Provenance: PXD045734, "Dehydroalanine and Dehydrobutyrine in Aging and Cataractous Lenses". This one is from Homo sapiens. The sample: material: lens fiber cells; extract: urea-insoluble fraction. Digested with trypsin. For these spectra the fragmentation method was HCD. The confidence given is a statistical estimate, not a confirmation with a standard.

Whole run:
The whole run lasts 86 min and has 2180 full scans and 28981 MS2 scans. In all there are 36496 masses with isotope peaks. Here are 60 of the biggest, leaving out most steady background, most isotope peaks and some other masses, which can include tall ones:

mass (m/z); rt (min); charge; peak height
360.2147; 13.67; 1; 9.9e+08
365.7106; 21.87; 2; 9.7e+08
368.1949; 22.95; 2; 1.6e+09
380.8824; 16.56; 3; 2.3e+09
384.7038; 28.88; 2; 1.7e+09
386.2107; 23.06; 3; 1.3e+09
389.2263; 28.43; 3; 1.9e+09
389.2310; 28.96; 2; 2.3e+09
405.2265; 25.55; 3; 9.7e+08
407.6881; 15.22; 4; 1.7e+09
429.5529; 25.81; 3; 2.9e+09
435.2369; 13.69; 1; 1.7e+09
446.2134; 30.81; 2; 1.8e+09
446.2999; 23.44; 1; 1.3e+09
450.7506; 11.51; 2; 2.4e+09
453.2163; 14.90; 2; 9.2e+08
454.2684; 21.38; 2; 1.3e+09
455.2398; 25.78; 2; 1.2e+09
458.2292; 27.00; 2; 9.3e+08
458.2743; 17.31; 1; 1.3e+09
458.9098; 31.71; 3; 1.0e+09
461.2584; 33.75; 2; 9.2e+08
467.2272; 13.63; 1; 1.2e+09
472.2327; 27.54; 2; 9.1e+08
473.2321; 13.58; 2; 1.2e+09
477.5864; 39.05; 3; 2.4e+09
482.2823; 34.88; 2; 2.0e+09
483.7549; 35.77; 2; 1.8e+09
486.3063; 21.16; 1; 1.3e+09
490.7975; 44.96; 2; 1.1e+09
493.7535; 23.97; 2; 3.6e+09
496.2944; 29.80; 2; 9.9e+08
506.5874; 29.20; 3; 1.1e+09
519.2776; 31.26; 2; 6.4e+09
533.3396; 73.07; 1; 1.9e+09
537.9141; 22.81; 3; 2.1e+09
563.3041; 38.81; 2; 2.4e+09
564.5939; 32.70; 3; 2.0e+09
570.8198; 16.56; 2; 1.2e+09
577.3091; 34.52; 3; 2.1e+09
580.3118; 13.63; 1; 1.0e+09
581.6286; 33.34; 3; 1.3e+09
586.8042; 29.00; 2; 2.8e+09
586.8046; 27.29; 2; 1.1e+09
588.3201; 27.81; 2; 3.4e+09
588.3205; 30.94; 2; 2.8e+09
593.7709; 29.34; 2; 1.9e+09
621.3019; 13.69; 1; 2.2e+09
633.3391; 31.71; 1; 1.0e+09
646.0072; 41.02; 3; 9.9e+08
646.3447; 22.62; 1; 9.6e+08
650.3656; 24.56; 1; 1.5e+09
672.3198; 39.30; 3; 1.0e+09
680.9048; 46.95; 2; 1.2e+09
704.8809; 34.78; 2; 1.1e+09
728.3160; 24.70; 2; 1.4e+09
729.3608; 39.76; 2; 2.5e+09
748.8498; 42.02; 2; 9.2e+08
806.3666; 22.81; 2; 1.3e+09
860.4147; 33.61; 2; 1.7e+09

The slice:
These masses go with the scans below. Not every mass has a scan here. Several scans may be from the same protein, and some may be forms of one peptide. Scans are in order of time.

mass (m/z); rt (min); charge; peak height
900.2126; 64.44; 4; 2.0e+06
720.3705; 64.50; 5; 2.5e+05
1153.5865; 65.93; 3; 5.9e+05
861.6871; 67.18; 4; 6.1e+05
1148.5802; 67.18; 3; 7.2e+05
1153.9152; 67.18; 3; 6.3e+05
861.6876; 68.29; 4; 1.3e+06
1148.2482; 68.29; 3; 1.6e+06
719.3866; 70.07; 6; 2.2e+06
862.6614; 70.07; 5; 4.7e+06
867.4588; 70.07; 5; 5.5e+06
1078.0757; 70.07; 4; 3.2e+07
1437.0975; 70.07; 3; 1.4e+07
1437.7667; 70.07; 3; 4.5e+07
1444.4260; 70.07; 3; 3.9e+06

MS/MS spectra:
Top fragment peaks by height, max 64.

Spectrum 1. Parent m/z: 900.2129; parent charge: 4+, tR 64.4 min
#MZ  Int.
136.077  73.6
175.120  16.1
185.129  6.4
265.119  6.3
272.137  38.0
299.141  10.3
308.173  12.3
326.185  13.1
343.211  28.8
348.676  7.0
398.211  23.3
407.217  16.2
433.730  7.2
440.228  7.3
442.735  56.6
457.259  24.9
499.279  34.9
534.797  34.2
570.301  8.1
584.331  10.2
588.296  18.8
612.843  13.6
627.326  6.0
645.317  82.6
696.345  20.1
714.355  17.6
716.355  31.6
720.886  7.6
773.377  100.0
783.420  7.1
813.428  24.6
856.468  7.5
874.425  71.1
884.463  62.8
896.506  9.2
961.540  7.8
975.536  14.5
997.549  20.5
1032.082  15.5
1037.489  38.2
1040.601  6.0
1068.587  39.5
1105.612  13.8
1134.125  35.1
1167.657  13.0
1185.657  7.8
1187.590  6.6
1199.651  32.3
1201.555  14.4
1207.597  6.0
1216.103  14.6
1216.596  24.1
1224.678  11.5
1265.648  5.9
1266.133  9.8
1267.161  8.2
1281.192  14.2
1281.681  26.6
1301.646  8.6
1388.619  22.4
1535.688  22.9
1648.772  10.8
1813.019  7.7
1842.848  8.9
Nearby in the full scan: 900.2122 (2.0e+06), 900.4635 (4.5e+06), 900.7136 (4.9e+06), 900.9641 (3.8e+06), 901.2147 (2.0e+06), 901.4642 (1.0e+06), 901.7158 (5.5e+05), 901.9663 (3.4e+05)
What each peak is:
- 175.120: y1+ +R
- 343.211: y3+ +PA
- 457.259: y4+ +N
- 588.296: y5+ +M
- 645.317: y6+ +G
- 716.355: y7+ +A
- 773.377: y8+ +G
- 874.425: y9+ +T
- 1037.489: y10+ +Y
- 1388.619: y13+ +GMY
- 1535.688: y14+ +F
- 1648.772: y15+ +L
- 1842.848: y17+ +GH
- 1187.590: y22++
- 1216.103: y23++ +G
- 272.137: b2+ +RN(deam)
- 570.301: b5+ +GQL
- 627.326: b6+ +G
- 714.355: b7+ +S
- 813.428: b8+ +V
- 407.217: b8++
- 884.463: b9+ +A
- 442.735: b9++
- 997.549: b10+ +L
- 499.279: b10++
- 1068.587: b11+ +A
- 534.797: b11++
- 1167.657: b12+ +V
- 584.331: b12++
- 1224.678: b13+ +G
- 612.843: b13++
- 1813.019: b19+
- 975.536: b20++ +H
- 1032.082: b21++ +L
- 1105.612: b22++ +F
- 1134.125: b23++ +G
- 1199.651: b24++ +M
- 326.185: y3-NH3+
- 440.228: y4-NH3+
- 696.345: b7-H2O+
- 348.676: b7-H2O++
- 398.211: b8-H2O++
- 433.730: b9-H2O++
- 720.886: b15-H2O++
- 856.468: a9+
- 185.129: internal AL
- 265.119: internal YT
- 308.173: internal LGH
- 136.077: imm Y
- 1216.596: y23++ 13C
Hits:
1. RN(deam)GQLGSVALAVGFSLALGHLFGMYYTGAGMNPAR (prob. 98%)

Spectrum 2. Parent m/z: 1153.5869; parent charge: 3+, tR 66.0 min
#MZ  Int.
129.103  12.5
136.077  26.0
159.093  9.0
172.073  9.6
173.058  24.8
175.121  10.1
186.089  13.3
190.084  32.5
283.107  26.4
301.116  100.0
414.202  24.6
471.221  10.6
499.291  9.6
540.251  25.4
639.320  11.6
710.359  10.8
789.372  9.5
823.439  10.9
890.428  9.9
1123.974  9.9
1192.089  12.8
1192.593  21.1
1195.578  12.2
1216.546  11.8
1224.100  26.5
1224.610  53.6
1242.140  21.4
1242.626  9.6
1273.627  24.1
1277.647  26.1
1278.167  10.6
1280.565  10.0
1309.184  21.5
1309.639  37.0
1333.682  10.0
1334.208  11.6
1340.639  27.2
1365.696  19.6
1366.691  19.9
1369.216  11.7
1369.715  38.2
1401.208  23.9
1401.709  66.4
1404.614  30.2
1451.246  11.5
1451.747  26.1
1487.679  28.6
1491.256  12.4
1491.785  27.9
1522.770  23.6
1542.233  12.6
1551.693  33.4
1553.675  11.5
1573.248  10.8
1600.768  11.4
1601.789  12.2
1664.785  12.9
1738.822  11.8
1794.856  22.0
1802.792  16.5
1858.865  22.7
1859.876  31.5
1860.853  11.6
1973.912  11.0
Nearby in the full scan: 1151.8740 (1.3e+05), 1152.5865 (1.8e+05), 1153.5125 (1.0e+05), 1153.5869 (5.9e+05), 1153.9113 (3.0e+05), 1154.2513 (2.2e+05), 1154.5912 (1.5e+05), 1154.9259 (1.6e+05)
What each peak is:
- 175.121: y1+ +R
- 789.372: y8+
- 890.428: y9+ +T
- 1216.546: y11+ +YY
- 1404.614: y13+ +GM
- 1551.693: y14+ +F
- 1664.785: y15+ +L
- 1858.865: y17+ +GH
- 1195.578: y22++
- 1224.100: y23++ +G
- 1273.627: y24++ +V
- 1365.696: y26++ +LA
- 1401.208: y27++ +A
- 1522.770: y30++ +GSV
- 173.058: b2+ +N(deam)G
- 301.116: b3+ +Q
- 414.202: b4+ +L
- 471.221: b5+ +G
- 1487.679: y14-CH4SO+
- 1600.768: y15-CH4SO+
- 1794.856: y17-CH4SO+
- 1192.089: y23-CH4SO++
- 1369.216: y27-CH4SO++
- 283.107: b3-H2O+
- 540.251: b6-H2O+
- 639.320: b7-H2O+
- 710.359: b8-H2O+
- 823.439: b9-H2O+
- 186.089: internal GQ
- 136.077: imm Y
- 1192.593: y23-CH4SO++ 13C
- 1224.610: y23++ 13C
- 1369.715: y27-CH4SO++ 13C
- 1401.709: y27++ 13C
- 1859.876: y17+ 13C
Hits:
1. N(deam)GQLGSVALAVGFSLALGHLFGMYYTGAGM(ox)NPAR isolated at M+1 (prob. 85%)

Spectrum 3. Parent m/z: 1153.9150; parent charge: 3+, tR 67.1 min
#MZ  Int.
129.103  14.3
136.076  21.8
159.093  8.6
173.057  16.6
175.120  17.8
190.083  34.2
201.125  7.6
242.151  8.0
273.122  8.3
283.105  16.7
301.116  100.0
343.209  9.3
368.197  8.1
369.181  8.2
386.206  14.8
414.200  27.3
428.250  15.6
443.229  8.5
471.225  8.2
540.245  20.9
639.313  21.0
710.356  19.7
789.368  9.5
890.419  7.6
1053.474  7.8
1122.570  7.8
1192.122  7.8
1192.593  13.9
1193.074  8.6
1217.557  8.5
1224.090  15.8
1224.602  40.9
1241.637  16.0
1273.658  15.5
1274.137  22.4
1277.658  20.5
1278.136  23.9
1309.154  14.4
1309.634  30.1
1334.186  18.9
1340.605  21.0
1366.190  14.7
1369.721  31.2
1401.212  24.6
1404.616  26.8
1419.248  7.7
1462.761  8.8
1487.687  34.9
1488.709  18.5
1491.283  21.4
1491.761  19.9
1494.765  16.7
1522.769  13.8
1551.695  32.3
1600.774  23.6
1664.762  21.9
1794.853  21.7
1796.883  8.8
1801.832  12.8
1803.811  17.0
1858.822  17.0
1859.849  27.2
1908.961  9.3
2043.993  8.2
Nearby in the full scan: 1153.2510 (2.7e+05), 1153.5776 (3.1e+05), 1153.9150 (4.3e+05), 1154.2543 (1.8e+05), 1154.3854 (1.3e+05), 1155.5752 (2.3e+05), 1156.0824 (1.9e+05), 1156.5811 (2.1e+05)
What each peak is:
- 175.120: y1+ +R
- 343.209: y3+ +PA
- 789.368: y8+
- 890.419: y9+ +T
- 1053.474: y10+ +Y
- 1404.616: y13+ +GMY
- 1551.695: y14+ +F
- 1664.762: y15+ +L
- 1801.832: y16+ +H
- 1858.822: y17+ +G
- 1224.090: y23++
- 1309.154: y25++ +AV
- 1401.212: y27++ +AL
- 1522.769: y30++ +GSV
- 173.057: b2+ +N(deam)G
- 301.116: b3+ +Q
- 414.200: b4+ +L
- 471.225: b5+ +G
- 1340.605: y13-CH4SO+
- 1487.687: y14-CH4SO+
- 1600.774: y15-CH4SO+
- 1794.853: y17-CH4SO+
- 283.105: b3-H2O+
- 540.245: b6-H2O+
- 639.313: b7-H2O+
- 710.356: b8-H2O+
- 273.122: a3+
- 386.206: a4+
- 443.229: a5+
- 201.125: internal SL
- 242.151: internal QL
- 136.076: imm Y
Hits:
1. N(deam)GQLGSVALAVGFSLALGHLFGMYYTGAGM(ox)NPAR isolated at M+2 (prob. 90%)

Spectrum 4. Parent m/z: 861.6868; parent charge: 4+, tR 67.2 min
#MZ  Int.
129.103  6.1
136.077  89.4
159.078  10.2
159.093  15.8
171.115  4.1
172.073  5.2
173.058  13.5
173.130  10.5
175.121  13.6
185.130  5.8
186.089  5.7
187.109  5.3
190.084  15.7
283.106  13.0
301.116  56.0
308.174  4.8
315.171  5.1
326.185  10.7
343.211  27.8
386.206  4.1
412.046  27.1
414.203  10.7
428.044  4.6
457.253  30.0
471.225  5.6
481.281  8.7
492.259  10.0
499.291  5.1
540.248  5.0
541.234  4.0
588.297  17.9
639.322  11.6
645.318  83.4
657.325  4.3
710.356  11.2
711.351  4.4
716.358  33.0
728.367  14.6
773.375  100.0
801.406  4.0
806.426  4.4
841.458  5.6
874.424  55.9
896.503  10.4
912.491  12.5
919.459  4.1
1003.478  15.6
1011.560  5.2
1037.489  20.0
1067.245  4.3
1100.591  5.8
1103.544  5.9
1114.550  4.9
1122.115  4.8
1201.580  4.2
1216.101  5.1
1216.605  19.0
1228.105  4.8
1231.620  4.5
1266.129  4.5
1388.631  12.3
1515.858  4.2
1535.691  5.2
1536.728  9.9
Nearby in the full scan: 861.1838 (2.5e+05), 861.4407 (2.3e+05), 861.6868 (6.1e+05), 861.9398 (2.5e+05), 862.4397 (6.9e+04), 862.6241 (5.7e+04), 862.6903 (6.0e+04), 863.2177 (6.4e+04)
What each peak is:
- 175.121: y1+ +R
- 343.211: y3+ +PA
- 457.253: y4+ +N
- 588.297: y5+ +M
- 645.318: y6+ +G
- 716.358: y7+ +A
- 773.375: y8+ +G
- 874.424: y9+ +T
- 1037.489: y10+ +Y
- 1388.631: y13+ +GMY
- 1535.691: y14+ +F
- 1216.101: y23++
- 173.058: b2+ +N(deam)G
- 301.116: b3+ +Q
- 414.203: b4+ +L
- 471.225: b5+ +G
- 657.325: b7+ +SV
- 728.367: b8+ +A
- 841.458: b9+ +L
- 912.491: b10+ +A
- 1011.560: b11+ +V
- 326.185: y3-NH3+
- 283.106: b3-H2O+
- 540.248: b6-H2O+
- 541.234: b6-NH3+
- 639.322: b7-H2O+
- 710.356: b8-H2O+
- 711.351: b8-NH3+
- 386.206: a4+
- 159.078: internal TG
- 171.115: internal LG
- 185.130: internal AL
- 186.089: internal GQ
- 187.109: internal SV
- 308.174: internal LGH
- 315.171: internal GSVA
- 136.077: imm Y
- 1216.605: y23++ 13C
Hits:
1. N(deam)GQLGSVALAVGFSLALGHLFGMYYTGAGMNPAR isolated at M+2 (prob. 90%)

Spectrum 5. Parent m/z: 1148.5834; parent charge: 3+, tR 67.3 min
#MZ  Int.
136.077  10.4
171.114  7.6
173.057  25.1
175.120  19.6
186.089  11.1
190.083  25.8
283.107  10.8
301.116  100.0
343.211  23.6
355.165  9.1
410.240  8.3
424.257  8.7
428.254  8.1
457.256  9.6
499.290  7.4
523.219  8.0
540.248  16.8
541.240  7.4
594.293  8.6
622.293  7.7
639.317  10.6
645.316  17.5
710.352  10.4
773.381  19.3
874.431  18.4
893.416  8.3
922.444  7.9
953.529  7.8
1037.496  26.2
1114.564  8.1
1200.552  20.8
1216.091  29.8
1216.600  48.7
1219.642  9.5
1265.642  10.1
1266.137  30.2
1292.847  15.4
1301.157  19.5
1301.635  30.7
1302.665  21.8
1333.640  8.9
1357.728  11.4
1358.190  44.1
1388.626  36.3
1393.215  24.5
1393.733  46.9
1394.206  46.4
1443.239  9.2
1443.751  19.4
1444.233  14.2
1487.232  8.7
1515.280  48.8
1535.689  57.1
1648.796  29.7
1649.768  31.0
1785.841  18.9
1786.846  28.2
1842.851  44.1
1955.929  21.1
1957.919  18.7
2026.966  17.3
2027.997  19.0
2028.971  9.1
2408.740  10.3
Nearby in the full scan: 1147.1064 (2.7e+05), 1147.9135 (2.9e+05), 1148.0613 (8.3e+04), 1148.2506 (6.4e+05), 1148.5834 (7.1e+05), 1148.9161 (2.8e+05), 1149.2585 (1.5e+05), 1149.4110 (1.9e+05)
What each peak is:
- 175.120: y1+ +R
- 343.211: y3+ +PA
- 457.256: y4+ +N
- 645.316: y6+ +GM
- 773.381: y8+ +GA
- 874.431: y9+ +T
- 1037.496: y10+ +Y
- 1200.552: y11+ +Y
- 1388.626: y13+ +GM
- 1535.689: y14+ +F
- 1648.796: y15+ +L
- 1785.841: y16+ +H
- 893.416: y16++
- 1842.851: y17+ +G
- 1955.929: y18+ +L
- 2026.966: y19+ +A
- 1216.091: y23++
- 1265.642: y24++ +V
- 1301.157: y25++ +A
- 1393.215: y27++ +AL
- 173.057: b2+ +N(deam)G
- 301.116: b3+ +Q
- 1302.665: b14+
- 283.107: b3-H2O+
- 540.248: b6-H2O+
- 541.240: b6-NH3+
- 639.317: b7-H2O+
- 710.352: b8-H2O+
- 171.114: internal LG
- 186.089: internal GQ
- 136.077: imm Y
- 1216.600: y23++ 13C
- 1266.137: y24++ 13C
- 1786.846: y16+ 13C
Hits:
1. N(deam)GQLGSVALAVGFSLALGHLFGMYYTGAGMNPAR isolated at M+2 (prob. 85%)

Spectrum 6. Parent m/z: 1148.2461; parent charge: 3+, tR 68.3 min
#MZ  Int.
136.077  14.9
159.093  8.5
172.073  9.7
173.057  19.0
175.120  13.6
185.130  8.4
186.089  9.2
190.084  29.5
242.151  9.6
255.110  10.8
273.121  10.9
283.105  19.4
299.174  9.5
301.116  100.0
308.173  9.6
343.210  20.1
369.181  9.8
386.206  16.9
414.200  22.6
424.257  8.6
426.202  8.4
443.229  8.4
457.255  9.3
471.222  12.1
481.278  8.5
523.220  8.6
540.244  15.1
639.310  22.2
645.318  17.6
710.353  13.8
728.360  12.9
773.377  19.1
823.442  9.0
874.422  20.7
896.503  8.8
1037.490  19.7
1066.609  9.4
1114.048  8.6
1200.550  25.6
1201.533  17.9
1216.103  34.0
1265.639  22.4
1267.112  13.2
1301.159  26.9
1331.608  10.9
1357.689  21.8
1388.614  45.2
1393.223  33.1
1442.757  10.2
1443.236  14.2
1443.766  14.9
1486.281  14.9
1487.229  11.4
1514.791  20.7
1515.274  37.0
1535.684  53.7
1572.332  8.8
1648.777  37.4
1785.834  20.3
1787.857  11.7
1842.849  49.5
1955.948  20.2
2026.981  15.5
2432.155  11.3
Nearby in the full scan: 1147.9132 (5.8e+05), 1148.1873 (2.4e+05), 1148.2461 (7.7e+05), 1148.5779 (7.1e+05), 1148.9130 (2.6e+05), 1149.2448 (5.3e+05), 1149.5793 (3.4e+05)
What each peak is:
- 175.120: y1+ +R
- 343.210: y3+ +PA
- 457.255: y4+ +N
- 645.318: y6+ +GM
- 773.377: y8+ +GA
- 874.422: y9+ +T
- 1037.490: y10+ +Y
- 1200.550: y11+ +Y
- 1331.608: y12+ +M
- 1388.614: y13+ +G
- 1535.684: y14+ +F
- 1648.777: y15+ +L
- 1785.834: y16+ +H
- 1842.849: y17+ +G
- 1955.948: y18+ +L
- 2026.981: y19+ +A
- 1114.048: y21++ +SL
- 1216.103: y23++ +GF
- 1265.639: y24++ +V
- 1301.159: y25++ +A
- 1357.689: y26++ +L
- 1393.223: y27++ +A
- 1442.757: y28++ +V
- 1486.281: y29++ +S
- 1514.791: y30++ +G
- 173.057: b2+ +N(deam)G
- 301.116: b3+ +Q
- 414.200: b4+ +L
- 471.222: b5+ +G
- 728.360: b8+ +SVA
- 283.105: b3-H2O+
- 540.244: b6-H2O+
- 639.310: b7-H2O+
- 710.353: b8-H2O+
- 823.442: b9-H2O+
- 273.121: a3+
- 386.206: a4+
- 443.229: a5+
- 185.130: internal AL
- 186.089: internal GQ
- 242.151: internal QL
- 299.174: internal GQL
- 308.173: internal LGH
- 136.077: imm Y
Hits:
1. N(deam)GQLGSVALAVGFSLALGHLFGMYYTGAGMNPAR isolated at M+1 (prob. 80%)
2. NGQ(deam)LGSVALAVGFSLALGHLFGMYYTGAGMNPAR isolated at M+1 (prob. 5%)

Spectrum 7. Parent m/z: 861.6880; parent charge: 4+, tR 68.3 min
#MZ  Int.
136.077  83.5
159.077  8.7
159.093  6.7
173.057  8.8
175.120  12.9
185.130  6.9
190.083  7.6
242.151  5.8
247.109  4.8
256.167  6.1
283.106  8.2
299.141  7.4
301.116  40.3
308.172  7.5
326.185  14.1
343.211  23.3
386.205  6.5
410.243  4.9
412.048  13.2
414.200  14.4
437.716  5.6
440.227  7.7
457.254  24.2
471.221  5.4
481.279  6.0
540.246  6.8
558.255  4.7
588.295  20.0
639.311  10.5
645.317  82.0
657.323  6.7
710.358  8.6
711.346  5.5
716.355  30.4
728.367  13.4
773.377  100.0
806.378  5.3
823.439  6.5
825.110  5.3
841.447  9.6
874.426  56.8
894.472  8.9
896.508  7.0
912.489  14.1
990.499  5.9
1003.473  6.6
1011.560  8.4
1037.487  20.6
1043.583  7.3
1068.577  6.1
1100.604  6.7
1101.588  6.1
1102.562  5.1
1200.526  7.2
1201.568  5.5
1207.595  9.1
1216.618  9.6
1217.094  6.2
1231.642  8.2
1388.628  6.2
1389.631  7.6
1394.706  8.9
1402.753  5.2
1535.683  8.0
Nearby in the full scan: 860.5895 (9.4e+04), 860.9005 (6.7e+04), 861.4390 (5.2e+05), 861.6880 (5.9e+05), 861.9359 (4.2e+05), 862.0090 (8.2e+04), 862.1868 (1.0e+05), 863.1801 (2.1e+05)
What each peak is:
- 175.120: y1+ +R
- 343.211: y3+ +PA
- 457.254: y4+ +N
- 588.295: y5+ +M
- 645.317: y6+ +G
- 716.355: y7+ +A
- 773.377: y8+ +G
- 874.426: y9+ +T
- 437.716: y9++
- 1037.487: y10+ +Y
- 1388.628: y13+ +GMY
- 1535.683: y14+ +F
- 173.057: b2+ +N(deam)G
- 301.116: b3+ +Q
- 414.200: b4+ +L
- 471.221: b5+ +G
- 558.255: b6+ +S
- 657.323: b7+ +V
- 728.367: b8+ +A
- 841.447: b9+ +L
- 912.489: b10+ +A
- 1011.560: b11+ +V
- 1068.577: b12+ +G
- 326.185: y3-NH3+
- 440.227: y4-NH3+
- 1207.595: y23-NH3++
- 283.106: b3-H2O+
- 540.246: b6-H2O+
- 639.311: b7-H2O+
- 710.358: b8-H2O+
- 823.439: b9-H2O+
- 894.472: b10-H2O+
- 386.205: a4+
- 159.077: internal TG
- 185.130: internal AL
- 242.151: internal QL
- 256.167: internal ALA
- 308.172: internal LGH
- 136.077: imm Y
- 1389.631: y13+ 13C
Hits:
1. N(deam)GQLGSVALAVGFSLALGHLFGMYYTGAGMNPAR isolated at M+2 (prob. 90%)

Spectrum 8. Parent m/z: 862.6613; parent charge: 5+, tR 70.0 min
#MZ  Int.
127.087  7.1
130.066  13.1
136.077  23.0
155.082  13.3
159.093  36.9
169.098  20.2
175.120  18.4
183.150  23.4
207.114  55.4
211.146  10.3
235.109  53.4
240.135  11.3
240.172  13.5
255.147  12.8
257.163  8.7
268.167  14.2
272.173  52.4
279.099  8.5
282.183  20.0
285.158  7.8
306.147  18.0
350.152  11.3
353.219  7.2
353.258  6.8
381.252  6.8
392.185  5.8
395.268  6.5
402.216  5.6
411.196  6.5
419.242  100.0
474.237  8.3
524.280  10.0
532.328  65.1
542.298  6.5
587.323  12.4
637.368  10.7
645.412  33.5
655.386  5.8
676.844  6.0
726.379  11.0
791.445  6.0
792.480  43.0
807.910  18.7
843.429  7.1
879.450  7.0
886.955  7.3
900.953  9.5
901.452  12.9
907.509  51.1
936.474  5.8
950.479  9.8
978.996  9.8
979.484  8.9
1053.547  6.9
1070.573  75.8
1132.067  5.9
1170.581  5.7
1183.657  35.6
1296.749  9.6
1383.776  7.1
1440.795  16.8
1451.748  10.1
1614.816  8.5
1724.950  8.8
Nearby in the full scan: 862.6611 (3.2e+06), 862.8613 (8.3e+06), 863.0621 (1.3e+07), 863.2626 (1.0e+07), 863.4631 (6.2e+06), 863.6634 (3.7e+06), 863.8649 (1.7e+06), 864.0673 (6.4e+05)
What each peak is:
- 175.120: y1+ +R
- 272.173: y2+ +P
- 419.242: y3+ +F
- 532.328: y4+ +L
- 645.412: y5+ +L
- 792.480: y6+ +F
- 907.509: y7+ +D
- 1070.573: y8+ +Y
- 1183.657: y9+ +L
- 1296.749: y10+ +L
- 1383.776: y11+ +S
- 1440.795: y12+ +G
- 1724.950: y16+
- 235.109: b2+ +SF
- 306.147: b3+ +A
- 474.237: b5+ +PA
- 587.323: b6+ +I
- 255.147: y2-NH3+
- 402.216: y3-NH3+
- 1053.547: y8-NH3+
- 207.114: a2+
- 127.087: internal GP-CO
- 155.082: internal GP
- 169.098: internal AP
- 183.150: internal PI-CO
- 211.146: internal PI
- 240.135: internal APA
- 268.167: internal GPI
- 279.099: internal YD
- 282.183: internal PAI
- 285.158: internal IGGG
- 350.152: internal YW
- 353.219: internal APAI
- 381.252: internal GPII
- 392.185: internal LYD
- 395.268: internal PAIL
- 136.077: imm Y
- 159.093: imm W
Hits:
1. SFAPAILTGNFTNHWVYWVGPIIGGGLGSLLYDFLLFPR (prob. 90%)

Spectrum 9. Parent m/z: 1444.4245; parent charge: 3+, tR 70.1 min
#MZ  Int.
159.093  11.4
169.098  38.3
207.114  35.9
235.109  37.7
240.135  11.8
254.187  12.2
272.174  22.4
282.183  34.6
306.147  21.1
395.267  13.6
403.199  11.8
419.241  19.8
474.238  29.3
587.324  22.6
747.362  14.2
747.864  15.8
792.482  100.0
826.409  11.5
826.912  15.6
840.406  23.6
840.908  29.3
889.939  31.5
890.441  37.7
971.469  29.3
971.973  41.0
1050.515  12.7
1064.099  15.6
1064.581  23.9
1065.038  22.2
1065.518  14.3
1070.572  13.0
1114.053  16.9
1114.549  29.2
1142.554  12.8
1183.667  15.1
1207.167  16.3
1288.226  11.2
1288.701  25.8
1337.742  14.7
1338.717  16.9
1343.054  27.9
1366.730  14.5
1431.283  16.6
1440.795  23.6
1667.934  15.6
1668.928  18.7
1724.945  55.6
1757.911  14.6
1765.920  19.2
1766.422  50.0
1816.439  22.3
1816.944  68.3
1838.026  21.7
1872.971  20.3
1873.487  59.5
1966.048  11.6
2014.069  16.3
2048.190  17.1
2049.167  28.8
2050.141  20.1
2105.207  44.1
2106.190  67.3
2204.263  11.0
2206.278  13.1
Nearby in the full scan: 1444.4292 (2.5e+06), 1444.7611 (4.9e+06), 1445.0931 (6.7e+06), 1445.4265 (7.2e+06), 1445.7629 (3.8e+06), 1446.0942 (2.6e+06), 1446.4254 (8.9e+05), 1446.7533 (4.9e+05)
What each peak is: nothing assigned
Hits: unknown

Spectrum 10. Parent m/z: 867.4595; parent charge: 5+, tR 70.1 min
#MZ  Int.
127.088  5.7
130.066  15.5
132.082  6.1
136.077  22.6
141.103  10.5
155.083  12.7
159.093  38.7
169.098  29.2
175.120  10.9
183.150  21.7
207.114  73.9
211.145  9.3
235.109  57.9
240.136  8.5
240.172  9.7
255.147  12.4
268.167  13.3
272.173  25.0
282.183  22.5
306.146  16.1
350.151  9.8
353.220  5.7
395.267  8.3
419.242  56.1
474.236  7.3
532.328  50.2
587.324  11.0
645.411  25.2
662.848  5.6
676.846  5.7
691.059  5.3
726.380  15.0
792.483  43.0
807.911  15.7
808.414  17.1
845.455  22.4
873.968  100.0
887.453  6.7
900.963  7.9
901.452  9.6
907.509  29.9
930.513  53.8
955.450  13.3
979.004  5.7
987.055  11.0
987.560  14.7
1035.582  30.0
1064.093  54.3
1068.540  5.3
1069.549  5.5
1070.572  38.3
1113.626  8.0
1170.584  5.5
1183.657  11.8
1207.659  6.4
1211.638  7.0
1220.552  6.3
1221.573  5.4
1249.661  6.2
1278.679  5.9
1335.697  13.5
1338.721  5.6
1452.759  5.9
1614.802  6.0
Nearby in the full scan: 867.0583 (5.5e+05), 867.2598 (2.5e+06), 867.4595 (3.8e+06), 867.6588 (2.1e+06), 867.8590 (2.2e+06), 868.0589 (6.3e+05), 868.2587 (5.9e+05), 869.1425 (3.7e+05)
What each peak is: nothing assigned
Hits: unassigned

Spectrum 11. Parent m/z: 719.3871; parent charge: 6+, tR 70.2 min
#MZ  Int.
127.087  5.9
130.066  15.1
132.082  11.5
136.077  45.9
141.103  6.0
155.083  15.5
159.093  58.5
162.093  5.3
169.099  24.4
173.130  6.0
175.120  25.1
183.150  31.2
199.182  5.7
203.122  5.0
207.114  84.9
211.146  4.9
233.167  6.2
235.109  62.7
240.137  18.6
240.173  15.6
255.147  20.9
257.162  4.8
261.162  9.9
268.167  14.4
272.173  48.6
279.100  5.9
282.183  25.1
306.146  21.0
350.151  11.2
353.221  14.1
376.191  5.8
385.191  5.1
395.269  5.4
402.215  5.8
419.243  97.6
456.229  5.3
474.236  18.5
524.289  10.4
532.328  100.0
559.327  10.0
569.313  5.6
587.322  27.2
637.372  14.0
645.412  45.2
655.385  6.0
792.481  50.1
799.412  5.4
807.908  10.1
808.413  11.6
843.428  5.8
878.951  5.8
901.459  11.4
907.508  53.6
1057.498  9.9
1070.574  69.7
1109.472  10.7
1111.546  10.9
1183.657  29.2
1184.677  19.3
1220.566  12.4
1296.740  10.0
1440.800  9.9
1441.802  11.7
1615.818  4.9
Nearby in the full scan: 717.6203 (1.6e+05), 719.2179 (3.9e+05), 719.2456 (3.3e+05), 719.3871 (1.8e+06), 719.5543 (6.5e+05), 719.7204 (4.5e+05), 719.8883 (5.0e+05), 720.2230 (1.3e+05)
What each peak is:
- 175.120: y1+ +R
- 272.173: y2+ +P
- 419.243: y3+ +F
- 532.328: y4+ +L
- 645.412: y5+ +L
- 792.481: y6+ +F
- 907.508: y7+ +D
- 1070.574: y8+ +Y
- 1183.657: y9+ +L
- 1296.740: y10+ +L
- 1440.800: y12+ +GS
- 235.109: b2+ +SF
- 306.146: b3+ +A
- 474.236: b5+ +PA
- 587.322: b6+ +I
- 878.951: b16++
- 255.147: y2-NH3+
- 402.215: y3-NH3+
- 385.191: b4-H2O+
- 456.229: b5-H2O+
- 569.313: b6-H2O+
- 207.114: a2+
- 559.327: a6+
- 127.087: internal GP-CO
- 141.103: internal AP-CO
- 155.083: internal GP
- 169.099: internal AP
- 183.150: internal PI-CO
- 211.146: internal PI
- 233.167: internal FL-CO
- 240.137: internal APA
- 261.162: internal FL
- 268.167: internal GPI
- 279.100: internal YD
- 282.183: internal PAI
- 350.151: internal YW
- 353.221: internal APAI
- 376.191: internal DFL
- 395.269: internal PAIL
- 136.077: imm Y
- 159.093: imm W
- 1441.802: y12+ 13C
Hits:
1. SFAPAILTGNFTNHWVYWVGPIIGGGLGSLLYDFLLFPR isolated at M+2 (prob. 75%)
2. SFAPAILTGNFTN(deam)HWVYWVGPIIGGGLGSLLYDFLLFPR isolated at M+1 (prob. 5%)
3. SFAPAILTGN(deam)FTNHWVYWVGPIIGGGLGSLLYDFLLFPR isolated at M+1 (prob. 5%)
The 1 Da shift has two readings: isotope or deamidation.

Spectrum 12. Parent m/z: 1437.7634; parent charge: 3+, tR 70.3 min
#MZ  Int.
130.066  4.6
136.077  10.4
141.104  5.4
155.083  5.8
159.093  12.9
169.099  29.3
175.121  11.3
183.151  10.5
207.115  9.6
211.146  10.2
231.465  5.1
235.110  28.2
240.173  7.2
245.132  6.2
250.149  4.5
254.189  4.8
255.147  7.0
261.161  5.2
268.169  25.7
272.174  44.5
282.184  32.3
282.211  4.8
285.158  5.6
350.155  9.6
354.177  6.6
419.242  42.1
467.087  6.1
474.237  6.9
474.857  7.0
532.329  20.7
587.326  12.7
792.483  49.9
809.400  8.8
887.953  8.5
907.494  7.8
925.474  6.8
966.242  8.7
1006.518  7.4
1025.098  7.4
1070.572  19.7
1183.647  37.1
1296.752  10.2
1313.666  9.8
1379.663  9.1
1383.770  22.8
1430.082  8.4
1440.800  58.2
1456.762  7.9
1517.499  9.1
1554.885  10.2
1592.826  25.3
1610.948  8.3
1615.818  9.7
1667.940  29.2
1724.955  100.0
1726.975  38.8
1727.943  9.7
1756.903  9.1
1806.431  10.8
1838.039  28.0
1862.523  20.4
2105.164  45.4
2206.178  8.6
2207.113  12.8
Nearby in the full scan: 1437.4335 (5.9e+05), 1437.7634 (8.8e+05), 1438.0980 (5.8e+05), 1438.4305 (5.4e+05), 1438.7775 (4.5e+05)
What each peak is:
- 175.121: y1+ +R
- 272.174: y2+ +P
- 419.242: y3+ +F
- 532.329: y4+ +L
- 792.483: y6+ +FL
- 907.494: y7+ +D
- 1070.572: y8+ +Y
- 1183.647: y9+ +L
- 1296.752: y10+ +L
- 1383.770: y11+ +S
- 1440.800: y12+ +G
- 1667.940: y15+ +GGL
- 1724.955: y16+ +G
- 1838.039: y17+ +I
- 2105.164: y20+ +GPI
- 1862.523: y33++
- 235.110: b2+ +SF
- 474.237: b5+ +APA
- 587.326: b6+ +I
- 255.147: y2-NH3+
- 1313.666: b24-NH3++
- 207.115: a2+
- 141.104: internal AP-CO
- 155.083: internal GP
- 169.099: internal AP
- 183.151: internal PI-CO
- 211.146: internal PI
- 245.132: internal FP
- 261.161: internal FL
- 268.169: internal GPI
- 282.184: internal PAI
- 285.158: internal IGGG
- 350.155: internal YW
- 136.077: imm Y
- 159.093: imm W
Hits:
1. SFAPAILTGNFTN(deam)HWVYWVGPIIGGGLGSLLYDFLLFPR isolated at M+1 (prob. 45%)
2. SFAPAILTGN(deam)FTNHWVYWVGPIIGGGLGSLLYDFLLFPR isolated at M+1 (prob. 35%)
3. SFAPAILTGN(deam)FTN(deam)HWVYWVGPIIGGGLGSLLYDFLLFPR (prob. 10%)
The 1 Da shift has two readings: isotope or deamidation.

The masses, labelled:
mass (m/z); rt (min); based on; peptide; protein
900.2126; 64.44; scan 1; RN(deam)GQLGSVALAVGFSLALGHLFGMYYTGAGMNPAR; MIP
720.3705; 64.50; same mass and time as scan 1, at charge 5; RN(deam)GQLGSVALAVGFSLALGHLFGMYYTGAGMNPAR; MIP
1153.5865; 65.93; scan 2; N(deam)GQLGSVALAVGFSLALGHLFGMYYTGAGM(ox)NPAR isolated at M+1; MIP
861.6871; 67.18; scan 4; N(deam)GQLGSVALAVGFSLALGHLFGMYYTGAGMNPAR isolated at M+2; MIP
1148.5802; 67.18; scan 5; N(deam)GQLGSVALAVGFSLALGHLFGMYYTGAGMNPAR isolated at M+2; MIP
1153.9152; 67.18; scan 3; N(deam)GQLGSVALAVGFSLALGHLFGMYYTGAGM(ox)NPAR isolated at M+2; MIP
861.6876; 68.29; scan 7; N(deam)GQLGSVALAVGFSLALGHLFGMYYTGAGMNPAR isolated at M+2; MIP
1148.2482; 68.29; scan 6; N(deam)GQLGSVALAVGFSLALGHLFGMYYTGAGMNPAR isolated at M+1 (uncertain); MIP
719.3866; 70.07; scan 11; SFAPAILTGNFTNHWVYWVGPIIGGGLGSLLYDFLLFPR isolated at M+2 (uncertain); MIP
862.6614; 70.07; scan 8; SFAPAILTGNFTNHWVYWVGPIIGGGLGSLLYDFLLFPR; MIP
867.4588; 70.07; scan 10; no label; -
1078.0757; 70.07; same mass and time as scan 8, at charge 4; SFAPAILTGNFTNHWVYWVGPIIGGGLGSLLYDFLLFPR; MIP
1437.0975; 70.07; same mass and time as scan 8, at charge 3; SFAPAILTGNFTNHWVYWVGPIIGGGLGSLLYDFLLFPR; MIP
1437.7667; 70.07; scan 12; SFAPAILTGNFTN(deam)HWVYWVGPIIGGGLGSLLYDFLLFPR isolated at M+1 (uncertain); MIP
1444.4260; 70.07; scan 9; no label; -

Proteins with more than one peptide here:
- Scans 1, 2, 3, 4, 5, 6, 7, 8, 11 and 12: 3 peptides of Lens fiber major intrinsic protein (MIP, P30301). These scans cover residues 153-226 of its 263 residues.